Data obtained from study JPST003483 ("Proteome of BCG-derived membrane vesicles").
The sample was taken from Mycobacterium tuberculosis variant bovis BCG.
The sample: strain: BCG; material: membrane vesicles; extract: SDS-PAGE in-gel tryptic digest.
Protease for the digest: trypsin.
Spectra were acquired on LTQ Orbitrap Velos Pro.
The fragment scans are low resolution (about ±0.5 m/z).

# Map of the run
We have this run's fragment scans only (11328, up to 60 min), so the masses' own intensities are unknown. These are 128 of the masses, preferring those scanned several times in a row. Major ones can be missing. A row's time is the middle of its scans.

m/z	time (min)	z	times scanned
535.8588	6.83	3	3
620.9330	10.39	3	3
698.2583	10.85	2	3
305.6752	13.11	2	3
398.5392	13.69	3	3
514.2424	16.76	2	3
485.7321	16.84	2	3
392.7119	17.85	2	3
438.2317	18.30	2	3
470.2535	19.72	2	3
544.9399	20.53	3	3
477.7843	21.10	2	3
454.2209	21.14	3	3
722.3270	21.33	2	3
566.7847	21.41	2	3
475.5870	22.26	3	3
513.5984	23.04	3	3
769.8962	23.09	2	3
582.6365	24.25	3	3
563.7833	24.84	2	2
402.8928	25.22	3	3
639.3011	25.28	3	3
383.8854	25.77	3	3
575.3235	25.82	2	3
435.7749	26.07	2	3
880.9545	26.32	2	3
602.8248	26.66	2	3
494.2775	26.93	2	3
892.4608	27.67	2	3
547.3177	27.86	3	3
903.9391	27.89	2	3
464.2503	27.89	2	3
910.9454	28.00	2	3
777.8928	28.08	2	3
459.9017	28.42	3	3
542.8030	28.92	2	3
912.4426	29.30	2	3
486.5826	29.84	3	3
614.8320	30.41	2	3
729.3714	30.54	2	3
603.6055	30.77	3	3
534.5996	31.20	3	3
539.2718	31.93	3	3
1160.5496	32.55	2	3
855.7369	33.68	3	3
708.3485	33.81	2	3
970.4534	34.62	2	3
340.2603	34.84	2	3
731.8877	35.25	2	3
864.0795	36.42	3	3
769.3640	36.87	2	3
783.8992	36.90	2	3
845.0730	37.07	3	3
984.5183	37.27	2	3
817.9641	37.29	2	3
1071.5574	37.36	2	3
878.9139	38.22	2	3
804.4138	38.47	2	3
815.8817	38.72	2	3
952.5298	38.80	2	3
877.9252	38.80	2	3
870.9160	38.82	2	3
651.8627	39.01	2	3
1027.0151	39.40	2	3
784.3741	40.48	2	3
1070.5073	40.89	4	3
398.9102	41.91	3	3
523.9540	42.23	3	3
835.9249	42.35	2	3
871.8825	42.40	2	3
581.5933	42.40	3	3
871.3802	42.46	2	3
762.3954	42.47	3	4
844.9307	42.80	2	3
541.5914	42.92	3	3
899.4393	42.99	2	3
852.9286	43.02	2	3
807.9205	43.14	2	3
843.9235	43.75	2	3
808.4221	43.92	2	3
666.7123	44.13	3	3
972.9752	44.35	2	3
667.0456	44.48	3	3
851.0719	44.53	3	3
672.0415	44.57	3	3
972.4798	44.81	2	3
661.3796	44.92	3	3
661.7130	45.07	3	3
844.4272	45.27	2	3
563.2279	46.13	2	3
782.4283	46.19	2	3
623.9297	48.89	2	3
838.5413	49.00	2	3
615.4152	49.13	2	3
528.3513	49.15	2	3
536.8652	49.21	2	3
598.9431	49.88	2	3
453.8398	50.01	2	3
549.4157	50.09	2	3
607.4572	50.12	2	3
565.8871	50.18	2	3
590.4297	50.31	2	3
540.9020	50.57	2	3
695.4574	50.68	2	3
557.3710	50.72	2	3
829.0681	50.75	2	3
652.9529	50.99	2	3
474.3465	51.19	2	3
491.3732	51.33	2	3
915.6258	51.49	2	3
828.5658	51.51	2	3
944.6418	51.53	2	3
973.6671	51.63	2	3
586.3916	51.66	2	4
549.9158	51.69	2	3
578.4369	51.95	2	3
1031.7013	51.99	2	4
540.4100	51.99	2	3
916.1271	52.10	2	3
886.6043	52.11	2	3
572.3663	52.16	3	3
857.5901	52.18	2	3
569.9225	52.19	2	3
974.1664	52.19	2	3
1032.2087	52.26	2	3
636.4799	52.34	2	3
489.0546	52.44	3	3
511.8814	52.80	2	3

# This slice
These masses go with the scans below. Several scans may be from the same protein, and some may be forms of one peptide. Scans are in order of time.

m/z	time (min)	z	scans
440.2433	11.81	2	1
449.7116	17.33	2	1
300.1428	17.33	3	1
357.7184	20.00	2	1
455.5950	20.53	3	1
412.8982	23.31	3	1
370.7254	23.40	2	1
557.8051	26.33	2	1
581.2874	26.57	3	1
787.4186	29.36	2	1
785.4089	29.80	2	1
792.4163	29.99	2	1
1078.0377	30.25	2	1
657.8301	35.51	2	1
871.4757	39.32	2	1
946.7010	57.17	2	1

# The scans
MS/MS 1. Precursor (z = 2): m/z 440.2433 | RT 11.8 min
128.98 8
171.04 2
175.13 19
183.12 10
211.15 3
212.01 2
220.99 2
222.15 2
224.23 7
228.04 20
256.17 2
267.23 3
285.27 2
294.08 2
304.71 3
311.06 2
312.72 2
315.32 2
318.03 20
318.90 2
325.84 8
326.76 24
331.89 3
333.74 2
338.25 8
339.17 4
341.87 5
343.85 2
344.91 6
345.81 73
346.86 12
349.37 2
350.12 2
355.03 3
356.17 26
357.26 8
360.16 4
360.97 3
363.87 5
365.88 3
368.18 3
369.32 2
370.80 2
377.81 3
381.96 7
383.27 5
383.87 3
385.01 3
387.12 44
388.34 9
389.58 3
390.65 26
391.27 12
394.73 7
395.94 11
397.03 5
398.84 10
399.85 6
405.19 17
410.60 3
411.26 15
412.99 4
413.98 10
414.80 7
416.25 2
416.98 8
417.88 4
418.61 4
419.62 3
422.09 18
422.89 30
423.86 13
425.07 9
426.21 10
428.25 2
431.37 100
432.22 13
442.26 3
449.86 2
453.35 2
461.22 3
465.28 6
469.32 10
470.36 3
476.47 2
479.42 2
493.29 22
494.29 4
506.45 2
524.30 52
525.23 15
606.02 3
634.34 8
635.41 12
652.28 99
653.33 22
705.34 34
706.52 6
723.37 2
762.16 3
Rank 1: VKQHPDR
Chance of being right: 0.95
From: Probable M18 family aminopeptidase 2 (apeB, P9WHT1)
What each peak is:
431.37: precursor-18^2+
652.28: y5
524.30: y4
387.12: y3
705.34: b6
356.17: b3
390.65: y6^2+
326.76: y5^2+
493.29: b4
653.33: y5 13C
228.04: b2
175.13: y1
525.23: y4 13C
357.26: b3 13C
634.34: y5-18
338.25: b3-18
706.52: b6 13C
494.29: b4 13C
211.15: b2-17

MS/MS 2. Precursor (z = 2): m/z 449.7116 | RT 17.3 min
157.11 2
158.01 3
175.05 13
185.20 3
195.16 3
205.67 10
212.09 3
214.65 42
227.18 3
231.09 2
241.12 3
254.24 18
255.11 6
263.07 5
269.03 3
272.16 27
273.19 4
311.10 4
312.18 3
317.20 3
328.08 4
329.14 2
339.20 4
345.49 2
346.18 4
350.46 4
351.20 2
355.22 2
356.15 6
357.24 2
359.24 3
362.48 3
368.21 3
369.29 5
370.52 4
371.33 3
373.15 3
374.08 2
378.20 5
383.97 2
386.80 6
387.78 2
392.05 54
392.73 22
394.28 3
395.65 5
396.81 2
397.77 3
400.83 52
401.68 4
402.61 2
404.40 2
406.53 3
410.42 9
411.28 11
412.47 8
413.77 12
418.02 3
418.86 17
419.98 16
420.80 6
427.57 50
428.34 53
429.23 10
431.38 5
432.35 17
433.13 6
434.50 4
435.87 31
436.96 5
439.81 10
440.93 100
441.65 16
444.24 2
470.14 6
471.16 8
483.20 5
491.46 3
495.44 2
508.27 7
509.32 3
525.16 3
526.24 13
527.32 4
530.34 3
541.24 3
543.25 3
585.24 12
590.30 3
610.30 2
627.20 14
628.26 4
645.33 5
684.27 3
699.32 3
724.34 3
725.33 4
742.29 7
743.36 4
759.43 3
Rank 1: VDGEEPPR
Chance of being right: 0.70
From: SEC-C domain-containing protein (J8J21_01755, A0ABD4PU80), if the peptide is right
What each peak is:
440.93: precursor-18^2+
272.16: y2 or b3
254.24: y2-18 or b3-18
627.20: y5 or b6
175.05: y1
369.29: y3
724.34: b7
684.27: y6

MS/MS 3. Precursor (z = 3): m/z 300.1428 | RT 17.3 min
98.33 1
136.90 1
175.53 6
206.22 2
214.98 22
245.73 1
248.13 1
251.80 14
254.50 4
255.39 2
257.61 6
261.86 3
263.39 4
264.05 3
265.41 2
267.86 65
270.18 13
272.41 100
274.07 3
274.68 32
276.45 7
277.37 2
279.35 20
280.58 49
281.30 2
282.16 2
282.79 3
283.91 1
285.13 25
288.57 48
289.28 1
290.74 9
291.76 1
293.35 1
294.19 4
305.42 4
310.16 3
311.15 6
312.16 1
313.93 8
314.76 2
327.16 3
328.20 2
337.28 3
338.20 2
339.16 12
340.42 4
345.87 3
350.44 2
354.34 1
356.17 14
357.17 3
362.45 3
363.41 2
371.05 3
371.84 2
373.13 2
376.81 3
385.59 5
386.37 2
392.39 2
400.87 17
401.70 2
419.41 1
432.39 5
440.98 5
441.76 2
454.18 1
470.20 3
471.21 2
Rank 1: no peptide assigned

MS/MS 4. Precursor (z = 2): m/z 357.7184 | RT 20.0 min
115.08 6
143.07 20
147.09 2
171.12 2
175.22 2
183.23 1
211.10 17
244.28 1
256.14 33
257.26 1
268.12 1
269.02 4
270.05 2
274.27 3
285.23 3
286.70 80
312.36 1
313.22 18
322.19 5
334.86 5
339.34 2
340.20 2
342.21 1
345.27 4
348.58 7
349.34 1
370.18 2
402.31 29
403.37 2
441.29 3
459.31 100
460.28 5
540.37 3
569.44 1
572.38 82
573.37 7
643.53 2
Rank 1: AALGGAVR
Chance of being right: 0.99
From: Polyketide cyclase / dehydrase and lipid transport (A4S10_02019, A0A045HGK5)
What each peak is:
459.31: y5
572.38: y6
286.70: y6^2+
256.14: b3
402.31: y4
143.07: b2
313.22: b4
573.37: y6 13C
115.08: a2
460.28: y5 13C
322.19: y7^2+
345.27: y3
285.23: a4
274.27: y2
540.37: b7
441.29: b6
175.22: y1
403.37: y4 13C

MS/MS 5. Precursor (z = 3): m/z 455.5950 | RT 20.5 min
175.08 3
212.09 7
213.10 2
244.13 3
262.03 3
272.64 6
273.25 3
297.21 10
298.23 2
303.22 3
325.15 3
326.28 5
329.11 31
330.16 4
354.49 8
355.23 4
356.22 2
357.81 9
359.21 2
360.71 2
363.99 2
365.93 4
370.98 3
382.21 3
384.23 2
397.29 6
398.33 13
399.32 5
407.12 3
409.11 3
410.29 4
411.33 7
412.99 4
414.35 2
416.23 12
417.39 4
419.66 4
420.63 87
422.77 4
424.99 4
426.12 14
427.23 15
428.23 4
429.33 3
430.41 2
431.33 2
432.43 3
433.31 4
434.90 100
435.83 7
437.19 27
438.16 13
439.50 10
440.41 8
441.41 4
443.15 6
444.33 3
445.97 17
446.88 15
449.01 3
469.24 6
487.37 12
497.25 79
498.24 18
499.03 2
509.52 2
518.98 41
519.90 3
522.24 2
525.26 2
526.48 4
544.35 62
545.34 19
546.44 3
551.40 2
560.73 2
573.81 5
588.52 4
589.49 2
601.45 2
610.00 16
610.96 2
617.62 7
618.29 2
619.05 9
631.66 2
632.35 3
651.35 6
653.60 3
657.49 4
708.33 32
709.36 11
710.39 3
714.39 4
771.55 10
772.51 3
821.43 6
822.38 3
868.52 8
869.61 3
Rank 1: RGDPAPGGIGAIRK
Chance of being right: 0.99
From: Polyketide cyclase / dehydrase and lipid transport (A4S10_02019, A0A045HGK5)
What each peak is:
434.90: y9^2+
497.25: b5
544.35: y5
518.98: y11^2+
708.33: b8
329.11: b3
545.34: y5 13C
498.24: b5 13C
610.00: b13^2+
426.12: b4
398.33: y3-18
416.23: y3
487.37: y4
709.36: b8 13C
771.55: y8
357.81: y7^2+
868.52: y9
651.35: b7
821.43: b9
657.49: y6
417.39: y3 13C
714.39: y7
772.51: y8 13C
869.61: y9 13C
303.22: y2
822.38: b9 13C

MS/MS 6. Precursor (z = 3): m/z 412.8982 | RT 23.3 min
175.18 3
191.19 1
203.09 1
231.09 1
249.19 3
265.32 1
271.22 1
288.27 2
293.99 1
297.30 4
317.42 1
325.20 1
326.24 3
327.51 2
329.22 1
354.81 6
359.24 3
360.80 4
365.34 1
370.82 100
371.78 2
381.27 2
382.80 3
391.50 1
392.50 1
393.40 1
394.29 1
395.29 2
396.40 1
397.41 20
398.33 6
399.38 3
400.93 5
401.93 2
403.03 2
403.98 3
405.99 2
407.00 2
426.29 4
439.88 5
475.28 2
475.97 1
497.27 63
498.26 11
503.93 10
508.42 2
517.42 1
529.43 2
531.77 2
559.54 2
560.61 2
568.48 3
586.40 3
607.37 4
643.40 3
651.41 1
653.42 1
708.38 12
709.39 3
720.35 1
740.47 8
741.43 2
Compared with scan 5, this peptide measures about 128.09 Da lighter. Shared peaks include scan 5's b4, b5 and b8. Shifted by that mass: scan 5's y2 to 175.18 (y1 here), y3 to 288.27 (y2 here), y4 to 359.24 (y3 here), y6 to 529.43 (y5 here), y7 to 586.40 (y6 here).
Rank 1: RGDPAPGGIGAIR
Chance of being right: 0.99
From: Polyketide cyclase / dehydrase and lipid transport (A4S10_02019, A0A045HGK5)
What each peak is:
370.82: y8^2+
497.27: b5
397.41: y9-18^2+
708.38: b8
498.26: b5 13C
740.47: y8
354.81: b8^2+
439.88: b10^2+
426.29: b4
709.39: b8 13C
586.40: y6
359.24: y3
643.40: y7
249.19: b5^2+
175.18: y1
326.24: b7^2+
475.28: b11^2+
529.43: y5
741.43: y8 13C
288.27: y2

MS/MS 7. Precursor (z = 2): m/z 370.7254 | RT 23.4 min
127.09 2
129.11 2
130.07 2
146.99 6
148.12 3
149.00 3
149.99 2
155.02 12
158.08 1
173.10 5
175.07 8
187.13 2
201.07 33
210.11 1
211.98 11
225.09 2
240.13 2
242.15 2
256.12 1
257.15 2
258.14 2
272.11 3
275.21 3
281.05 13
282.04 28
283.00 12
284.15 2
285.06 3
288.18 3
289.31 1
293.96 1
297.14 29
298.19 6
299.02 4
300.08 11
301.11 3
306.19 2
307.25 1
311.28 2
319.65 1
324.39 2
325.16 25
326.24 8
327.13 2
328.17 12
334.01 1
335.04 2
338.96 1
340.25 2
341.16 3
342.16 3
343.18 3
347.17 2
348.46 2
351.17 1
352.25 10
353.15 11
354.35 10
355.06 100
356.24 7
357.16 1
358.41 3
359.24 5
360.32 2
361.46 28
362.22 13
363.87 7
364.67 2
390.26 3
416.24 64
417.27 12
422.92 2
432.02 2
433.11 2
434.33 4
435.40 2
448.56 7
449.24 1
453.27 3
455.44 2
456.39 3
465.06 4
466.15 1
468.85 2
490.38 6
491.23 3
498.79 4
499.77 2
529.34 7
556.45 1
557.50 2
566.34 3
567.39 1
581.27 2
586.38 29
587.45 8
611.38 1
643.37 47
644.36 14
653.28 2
Compared with scan 6, this peptide measures about 496.24 Da lighter. The peaks in common include that scan's y1, y2, y3, y5, y6 and y7. Moved by the same mass: that scan's b8 to 211.98 (b3 here).
Rank 1: PGGIGAIR
Chance of being right: 0.99
From: Polyketide cyclase / dehydrase and lipid transport (A4S10_02019, A0A045HGK5)
What each peak is:
416.24: y4
643.37: y7
586.38: y6
297.14: a4
325.16: b4
644.36: y7 13C
417.27: y4 13C
155.02: b2
211.98: b3
587.45: y6 13C
175.07: y1
529.34: y5
359.24: y3
453.27: b6
288.18: y2
342.16: y3-17
566.34: b7
127.09: a2
567.39: b7 13C

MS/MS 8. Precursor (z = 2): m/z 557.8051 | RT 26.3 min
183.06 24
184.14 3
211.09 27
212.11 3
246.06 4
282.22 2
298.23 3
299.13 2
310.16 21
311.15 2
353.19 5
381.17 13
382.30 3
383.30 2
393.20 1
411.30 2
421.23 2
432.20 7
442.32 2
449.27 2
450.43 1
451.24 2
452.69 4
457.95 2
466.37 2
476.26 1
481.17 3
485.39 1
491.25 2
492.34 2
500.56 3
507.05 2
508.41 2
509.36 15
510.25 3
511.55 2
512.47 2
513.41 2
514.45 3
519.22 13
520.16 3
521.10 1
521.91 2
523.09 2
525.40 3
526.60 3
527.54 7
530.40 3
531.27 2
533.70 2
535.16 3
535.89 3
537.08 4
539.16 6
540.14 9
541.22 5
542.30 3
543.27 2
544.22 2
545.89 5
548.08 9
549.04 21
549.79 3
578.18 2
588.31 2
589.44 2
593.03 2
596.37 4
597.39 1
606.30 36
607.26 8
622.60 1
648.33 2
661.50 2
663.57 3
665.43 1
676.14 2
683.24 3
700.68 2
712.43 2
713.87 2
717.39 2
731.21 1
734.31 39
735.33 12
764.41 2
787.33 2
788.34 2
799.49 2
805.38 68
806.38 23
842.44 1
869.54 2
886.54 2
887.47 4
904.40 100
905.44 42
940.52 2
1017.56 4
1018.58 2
Rank 1: PIVAQSSWAR
Chance of being right: 0.99
From: Polyketide cyclase / dehydrase and lipid transport (A4S10_02019, A0A045HGK5)
What each peak is:
904.40: y8
805.38: y7
905.44: y8 13C
734.31: y6
606.30: y5
211.09: b2
183.06: a2
806.38: y7 13C
310.16: b3
549.04: precursor-18^2+
509.36: b5 or y9^2+
381.17: b4
519.22: y4
735.33: y6 13C
607.26: y5 13C
432.20: y3
353.19: a4
452.69: y8^2+
596.37: b6
1017.56: y9
246.06: y2
887.47: y8-17
520.16: y4 13C
382.30: b4 13C
683.24: b7
492.34: b5-17
491.25: b5-18
940.52: b9
1018.58: y9 13C
597.39: b6 13C

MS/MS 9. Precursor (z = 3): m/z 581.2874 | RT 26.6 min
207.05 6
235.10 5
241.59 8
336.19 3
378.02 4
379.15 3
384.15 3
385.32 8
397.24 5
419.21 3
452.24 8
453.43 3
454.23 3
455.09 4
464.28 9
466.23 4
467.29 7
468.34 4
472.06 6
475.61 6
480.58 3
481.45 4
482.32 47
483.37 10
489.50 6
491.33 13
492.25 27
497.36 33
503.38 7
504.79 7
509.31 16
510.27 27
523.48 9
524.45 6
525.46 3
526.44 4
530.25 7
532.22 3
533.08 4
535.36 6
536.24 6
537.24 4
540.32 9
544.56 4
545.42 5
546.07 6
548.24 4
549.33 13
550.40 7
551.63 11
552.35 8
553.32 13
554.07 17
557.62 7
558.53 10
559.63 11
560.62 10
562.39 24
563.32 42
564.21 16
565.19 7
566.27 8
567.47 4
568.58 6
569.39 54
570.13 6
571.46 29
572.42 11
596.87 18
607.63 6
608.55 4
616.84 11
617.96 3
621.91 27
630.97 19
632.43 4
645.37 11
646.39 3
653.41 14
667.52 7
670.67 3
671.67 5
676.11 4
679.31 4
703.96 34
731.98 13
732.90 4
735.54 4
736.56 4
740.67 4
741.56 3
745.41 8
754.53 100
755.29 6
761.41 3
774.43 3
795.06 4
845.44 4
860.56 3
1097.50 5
Rank 1: AYTTLM(ox)RDEYPPLR
Chance of being right: 0.99
From: DUF4389 domain-containing protein (A4S10_01986, A0A066RZL1)
What each peak is:
754.53: y12^2+
482.32: y4
703.96: y11^2+
621.91: b10-18^2+
630.97: b10^2+
596.87: y9^2+
653.41: y10^2+
549.33: b9^2+
645.37: y5
483.37: y4 13C
540.32: b9-18^2+
464.28: y4-18
523.48: y8^2+
385.32: y3
235.10: b2
1097.50: b9
336.19: b3
774.43: y6
646.39: y5 13C

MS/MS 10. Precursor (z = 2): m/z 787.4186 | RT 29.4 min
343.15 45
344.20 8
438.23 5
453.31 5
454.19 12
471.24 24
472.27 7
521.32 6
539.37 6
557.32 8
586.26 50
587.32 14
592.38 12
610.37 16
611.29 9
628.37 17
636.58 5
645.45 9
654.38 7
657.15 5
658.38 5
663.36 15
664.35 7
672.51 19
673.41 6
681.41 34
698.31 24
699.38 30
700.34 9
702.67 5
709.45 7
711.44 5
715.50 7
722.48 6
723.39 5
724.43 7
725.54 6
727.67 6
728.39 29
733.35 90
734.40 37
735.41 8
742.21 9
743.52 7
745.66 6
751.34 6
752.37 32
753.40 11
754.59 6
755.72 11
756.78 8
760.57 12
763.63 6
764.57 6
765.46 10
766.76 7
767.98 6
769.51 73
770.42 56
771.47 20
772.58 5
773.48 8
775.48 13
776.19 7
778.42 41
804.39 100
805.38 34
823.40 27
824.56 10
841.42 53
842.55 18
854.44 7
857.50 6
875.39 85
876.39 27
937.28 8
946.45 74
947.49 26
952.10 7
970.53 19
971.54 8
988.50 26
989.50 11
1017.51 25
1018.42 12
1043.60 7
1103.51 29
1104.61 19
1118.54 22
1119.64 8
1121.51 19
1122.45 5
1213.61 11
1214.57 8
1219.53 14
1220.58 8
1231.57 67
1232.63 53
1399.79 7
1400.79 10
Rank 1: VLAATTAAAAFDQPAR
Chance of being right: 0.99
From: Uncharacterized protein Rv1995 (Rv1995, P9WLP3)
What each peak is:
804.39: y7
733.35: y6
875.39: y8
946.45: y9
1231.57: b13
841.42: b10
1232.63: b13 13C
586.26: y5
343.15: y3
778.42: precursor-18^2+
734.40: y6 13C
805.38: y7 13C
681.41: y14^2+ or b8-18
752.37: b9-18
699.38: b8
1103.51: b12
876.39: y8 13C
823.40: b10-18
988.50: b11
947.49: y9 13C
1017.51: y10
471.24: y4
1118.54: y11
1104.61: b12 13C
970.53: b11-18
842.55: b10 13C
628.37: b7
610.37: b7-18
587.32: y5 13C
1219.53: y12
1018.42: y10 13C
454.19: y4-17
753.40: b9-18 13C
989.50: b11 13C
1213.61: b13-18
824.56: b10-18 13C
700.34: b8 13C
611.29: b7-18 13C
1119.64: y11 13C
1220.58: y12 13C
557.32: b6
971.54: b11-18 13C
1399.79: b15
472.27: y4 13C
539.37: b6-18
857.50: y8-18
453.31: y4-18

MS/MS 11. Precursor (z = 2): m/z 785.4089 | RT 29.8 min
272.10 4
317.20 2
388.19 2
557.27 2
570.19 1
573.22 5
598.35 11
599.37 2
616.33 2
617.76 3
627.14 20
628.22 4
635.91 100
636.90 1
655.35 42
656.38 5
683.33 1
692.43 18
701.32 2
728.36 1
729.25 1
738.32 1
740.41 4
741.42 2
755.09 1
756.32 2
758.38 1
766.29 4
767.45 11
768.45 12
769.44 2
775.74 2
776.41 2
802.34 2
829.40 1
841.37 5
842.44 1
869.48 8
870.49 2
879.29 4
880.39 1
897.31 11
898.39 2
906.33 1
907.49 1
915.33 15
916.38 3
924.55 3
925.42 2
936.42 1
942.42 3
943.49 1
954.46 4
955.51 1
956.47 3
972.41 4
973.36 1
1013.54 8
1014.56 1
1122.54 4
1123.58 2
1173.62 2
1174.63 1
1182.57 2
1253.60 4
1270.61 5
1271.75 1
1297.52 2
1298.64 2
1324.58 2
Rank 1: ADLPC(cam)GSTIGPLAAAR
Chance of being right: 0.99
From: Probable M18 family aminopeptidase 2 (apeB, P9WHT1)
What each peak is:
635.91: y13^2+
655.35: y7
692.43: y14^2+
915.33: b9
768.45: y8
598.35: y6
897.31: b9-18
869.48: y9
1013.54: y11
656.38: y7 13C
1270.61: y13
972.41: b10
272.10: a3
954.46: b10-18
956.47: y10
916.38: b9 13C
317.20: y3
1324.58: b14
769.44: y8 13C
701.32: b7
776.41: precursor-18^2+
802.34: b8
898.39: b9-18 13C
1182.57: b12
599.37: y6 13C
870.49: y9 13C
1014.56: y11 13C
1271.75: y13 13C
973.36: b10 13C
955.51: b10-18 13C

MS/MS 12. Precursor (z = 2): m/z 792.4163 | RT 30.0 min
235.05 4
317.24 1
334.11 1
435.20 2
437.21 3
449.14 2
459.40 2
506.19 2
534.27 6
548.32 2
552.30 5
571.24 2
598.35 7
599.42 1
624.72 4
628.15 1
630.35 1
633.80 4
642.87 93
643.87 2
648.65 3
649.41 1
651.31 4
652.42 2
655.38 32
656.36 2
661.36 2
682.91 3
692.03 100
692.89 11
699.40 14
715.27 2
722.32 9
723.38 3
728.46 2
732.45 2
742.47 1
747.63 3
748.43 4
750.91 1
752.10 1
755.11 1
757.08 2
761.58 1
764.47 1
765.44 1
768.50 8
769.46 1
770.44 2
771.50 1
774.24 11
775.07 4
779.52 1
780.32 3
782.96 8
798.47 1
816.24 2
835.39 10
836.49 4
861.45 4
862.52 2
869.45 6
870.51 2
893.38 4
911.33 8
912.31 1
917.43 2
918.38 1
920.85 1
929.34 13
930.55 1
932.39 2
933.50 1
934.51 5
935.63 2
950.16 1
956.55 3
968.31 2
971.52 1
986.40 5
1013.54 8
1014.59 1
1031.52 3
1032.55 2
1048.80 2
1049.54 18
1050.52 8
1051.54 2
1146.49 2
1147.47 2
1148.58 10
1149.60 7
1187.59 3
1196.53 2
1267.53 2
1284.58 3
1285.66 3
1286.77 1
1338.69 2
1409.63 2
Relative to scan 11, the neutral mass is about 14.01 Da heavier. Recurring here: scan 11's y6, y7, y8, y9, y10 and y11. Moved by the same mass, divided by the ion's charge: scan 11's b7 to 715.27, b9 to 929.34, b10 to 986.40, y13 to 1284.58, y13^2+ to 642.87.
Rank 1: ADLPC(pam)GSTIGPLAAAR
Chance of being right: 0.90
From: Probable M18 family aminopeptidase 2 (apeB, P9WHT1)
What each peak is:
642.87: y13^2+
655.38: y7
699.40: y14^2+
929.34: b9
1013.54: y11
768.50: y8
911.33: b9-18
598.35: y6
869.45: y9
986.40: b10
956.55: y10
1284.58: y13
1187.59: y12
1285.66: y13 13C
715.27: b7
435.20: y9^2+
656.36: y7 13C
870.51: y9 13C
912.31: b9-18 13C
769.46: y8 13C
1014.59: y11 13C
599.42: y6 13C

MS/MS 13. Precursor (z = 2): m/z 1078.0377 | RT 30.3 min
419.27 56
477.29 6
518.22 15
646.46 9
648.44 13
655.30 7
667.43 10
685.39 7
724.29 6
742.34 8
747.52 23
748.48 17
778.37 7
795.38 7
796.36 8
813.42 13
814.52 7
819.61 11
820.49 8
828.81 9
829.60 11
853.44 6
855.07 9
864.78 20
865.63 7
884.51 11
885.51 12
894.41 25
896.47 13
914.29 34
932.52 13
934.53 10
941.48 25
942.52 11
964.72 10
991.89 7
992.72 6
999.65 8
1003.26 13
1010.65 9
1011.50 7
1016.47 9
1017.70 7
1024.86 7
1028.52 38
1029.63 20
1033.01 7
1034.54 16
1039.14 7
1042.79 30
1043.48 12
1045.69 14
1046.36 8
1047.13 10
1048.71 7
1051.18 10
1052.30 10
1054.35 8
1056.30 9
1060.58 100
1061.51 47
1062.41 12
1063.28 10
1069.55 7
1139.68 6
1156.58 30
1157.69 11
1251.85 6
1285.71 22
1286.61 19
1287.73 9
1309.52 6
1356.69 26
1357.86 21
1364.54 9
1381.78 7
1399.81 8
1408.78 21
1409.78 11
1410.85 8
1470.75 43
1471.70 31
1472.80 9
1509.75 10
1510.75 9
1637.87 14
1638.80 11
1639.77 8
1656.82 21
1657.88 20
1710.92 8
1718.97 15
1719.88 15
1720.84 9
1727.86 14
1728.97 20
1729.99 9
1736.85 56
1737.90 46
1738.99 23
Rank 1: AGSLVAWNAEQSGHTQVPFR
Chance of being right: 0.99
From: Probable M18 family aminopeptidase 2 (apeB, P9WHT1)
What each peak is:
419.27: y3
1736.85: b17
1737.90: b17 13C
1470.75: y13
1028.52: y9
914.29: y16^2+
1471.70: y13 13C
1156.58: y10
1042.79: y19^2+
1356.69: y12
941.48: y8
747.52: y6
1285.71: y11
1656.82: y14
1408.78: b14
1357.86: y12 13C
1029.63: y9 13C
1657.88: y14 13C
1286.61: y11 13C
518.22: y4
1727.86: y15
1637.87: b16
942.52: y8 13C
1409.78: b14 13C
884.51: y7
1157.69: y10 13C
1509.75: b15
667.43: b7-18
646.46: y5
1510.75: b15 13C
999.65: b10
685.39: b7
853.44: b9-17
1139.68: y10-17

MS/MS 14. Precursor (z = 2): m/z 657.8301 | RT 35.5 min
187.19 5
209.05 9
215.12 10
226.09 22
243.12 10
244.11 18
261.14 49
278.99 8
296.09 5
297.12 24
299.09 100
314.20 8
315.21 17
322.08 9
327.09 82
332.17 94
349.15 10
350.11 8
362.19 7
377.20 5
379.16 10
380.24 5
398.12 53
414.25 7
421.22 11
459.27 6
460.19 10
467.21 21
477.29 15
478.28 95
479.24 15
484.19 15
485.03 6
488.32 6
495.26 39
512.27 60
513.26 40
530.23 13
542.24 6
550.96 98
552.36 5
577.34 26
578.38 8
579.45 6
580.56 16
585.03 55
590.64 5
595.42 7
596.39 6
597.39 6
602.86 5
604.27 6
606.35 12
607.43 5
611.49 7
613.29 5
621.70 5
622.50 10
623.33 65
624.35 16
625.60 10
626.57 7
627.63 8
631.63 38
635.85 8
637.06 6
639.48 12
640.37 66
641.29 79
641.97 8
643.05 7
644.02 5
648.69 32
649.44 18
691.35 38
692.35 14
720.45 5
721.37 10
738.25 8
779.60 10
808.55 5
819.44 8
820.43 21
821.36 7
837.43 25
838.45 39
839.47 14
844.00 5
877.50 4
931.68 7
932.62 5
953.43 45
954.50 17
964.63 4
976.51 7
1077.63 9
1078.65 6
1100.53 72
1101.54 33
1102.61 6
Rank 1: TLFDFNVGVM(ox)R
Chance of being right: 0.99
From: DUF4389 domain-containing protein (A4S10_01986, A0A066RZL1)
What each peak is:
550.96: y9^2+
478.28: y4
1100.53: y9
953.43: y8
838.45: y7
691.35: y6
1101.54: y9 13C
648.69: precursor-18^2+
577.34: y5
837.43: b7
820.43: b7-17 or y7-18
954.50: y8 13C
479.24: y4 13C
477.29: b4
839.47: y7 13C
692.35: y6 13C
606.35: b5-18
421.22: y3
721.37: b6-17
215.12: b2
460.19: y4-18 or b4-17
322.08: y2
819.44: b7-18
578.38: y5 13C
738.25: b6
362.19: b3
976.51: b9-17
459.27: b4-18
187.19: a2
877.50: b8-17

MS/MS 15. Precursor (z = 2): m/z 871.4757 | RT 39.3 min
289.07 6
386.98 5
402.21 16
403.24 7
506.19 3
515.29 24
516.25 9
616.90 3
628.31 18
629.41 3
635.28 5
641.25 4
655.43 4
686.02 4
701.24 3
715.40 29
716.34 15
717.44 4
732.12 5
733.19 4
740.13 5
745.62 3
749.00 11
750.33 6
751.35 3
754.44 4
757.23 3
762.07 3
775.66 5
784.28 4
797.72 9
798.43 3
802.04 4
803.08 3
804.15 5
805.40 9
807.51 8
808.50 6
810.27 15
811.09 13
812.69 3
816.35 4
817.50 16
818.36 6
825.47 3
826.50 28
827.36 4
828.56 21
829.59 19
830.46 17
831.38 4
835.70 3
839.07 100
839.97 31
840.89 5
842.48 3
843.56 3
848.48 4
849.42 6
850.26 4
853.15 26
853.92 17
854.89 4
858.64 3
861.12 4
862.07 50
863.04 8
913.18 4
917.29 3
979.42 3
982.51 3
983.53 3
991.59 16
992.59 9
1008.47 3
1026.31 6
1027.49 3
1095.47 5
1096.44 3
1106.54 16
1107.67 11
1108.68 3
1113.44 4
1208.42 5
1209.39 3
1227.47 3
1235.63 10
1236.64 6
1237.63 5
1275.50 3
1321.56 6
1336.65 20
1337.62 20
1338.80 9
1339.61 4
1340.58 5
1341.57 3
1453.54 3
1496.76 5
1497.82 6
Rank 1: unknown

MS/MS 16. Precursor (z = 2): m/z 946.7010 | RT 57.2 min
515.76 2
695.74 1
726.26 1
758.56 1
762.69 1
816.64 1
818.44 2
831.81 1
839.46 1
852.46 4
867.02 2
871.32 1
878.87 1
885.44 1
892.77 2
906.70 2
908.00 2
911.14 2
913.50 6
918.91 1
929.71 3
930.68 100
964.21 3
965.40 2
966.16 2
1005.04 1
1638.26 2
Rank 1: unassigned

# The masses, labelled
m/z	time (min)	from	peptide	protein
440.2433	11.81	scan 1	VKQHPDR	apeB
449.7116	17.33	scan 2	VDGEEPPR (uncertain)	SEC-C domain-containing protein (A0ABD4PU80), if the peptide is right
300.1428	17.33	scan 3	unknown	-
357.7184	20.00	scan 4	AALGGAVR	Polyketide cyclase / dehydrase and lipid transport (A0A045HGK5)
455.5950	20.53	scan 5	RGDPAPGGIGAIRK	Polyketide cyclase / dehydrase and lipid transport (A0A045HGK5)
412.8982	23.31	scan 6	RGDPAPGGIGAIR	Polyketide cyclase / dehydrase and lipid transport (A0A045HGK5)
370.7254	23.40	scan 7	PGGIGAIR	Polyketide cyclase / dehydrase and lipid transport (A0A045HGK5)
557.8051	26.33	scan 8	PIVAQSSWAR	Polyketide cyclase / dehydrase and lipid transport (A0A045HGK5)
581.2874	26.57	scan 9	AYTTLM(ox)RDEYPPLR	DUF4389 domain-containing protein (A0A066RZL1)
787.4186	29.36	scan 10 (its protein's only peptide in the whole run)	VLAATTAAAAFDQPAR	Rv1995 (rests on one peptide)
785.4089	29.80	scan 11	ADLPC(cam)GSTIGPLAAAR	apeB
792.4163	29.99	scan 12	ADLPC(pam)GSTIGPLAAAR	apeB
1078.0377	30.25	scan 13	AGSLVAWNAEQSGHTQVPFR	apeB
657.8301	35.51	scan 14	TLFDFNVGVM(ox)R	DUF4389 domain-containing protein (A0A066RZL1)
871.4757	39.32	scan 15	unknown	-
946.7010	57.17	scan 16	unknown	-

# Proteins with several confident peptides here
- Scans 1, 11, 12 and 13: 3 peptides of Probable M18 family aminopeptidase 2 (apeB, P9WHT1). These scans cover residues 55-74, 87-93 and 373-388 of its 433 residues.
- Scans 4, 5, 6, 7 and 8: 5 peptides of Polyketide cyclase / dehydrase and lipid transport (A4S10_02019, A0A045HGK5). These scans cover residues 37-60 and 130-137 of its 154 residues.
- Scans 9 and 14: 2 peptides of DUF4389 domain-containing protein (A4S10_01986, A0A066RZL1). These scans cover residues 64-74 and 199-212 of its 239 residues.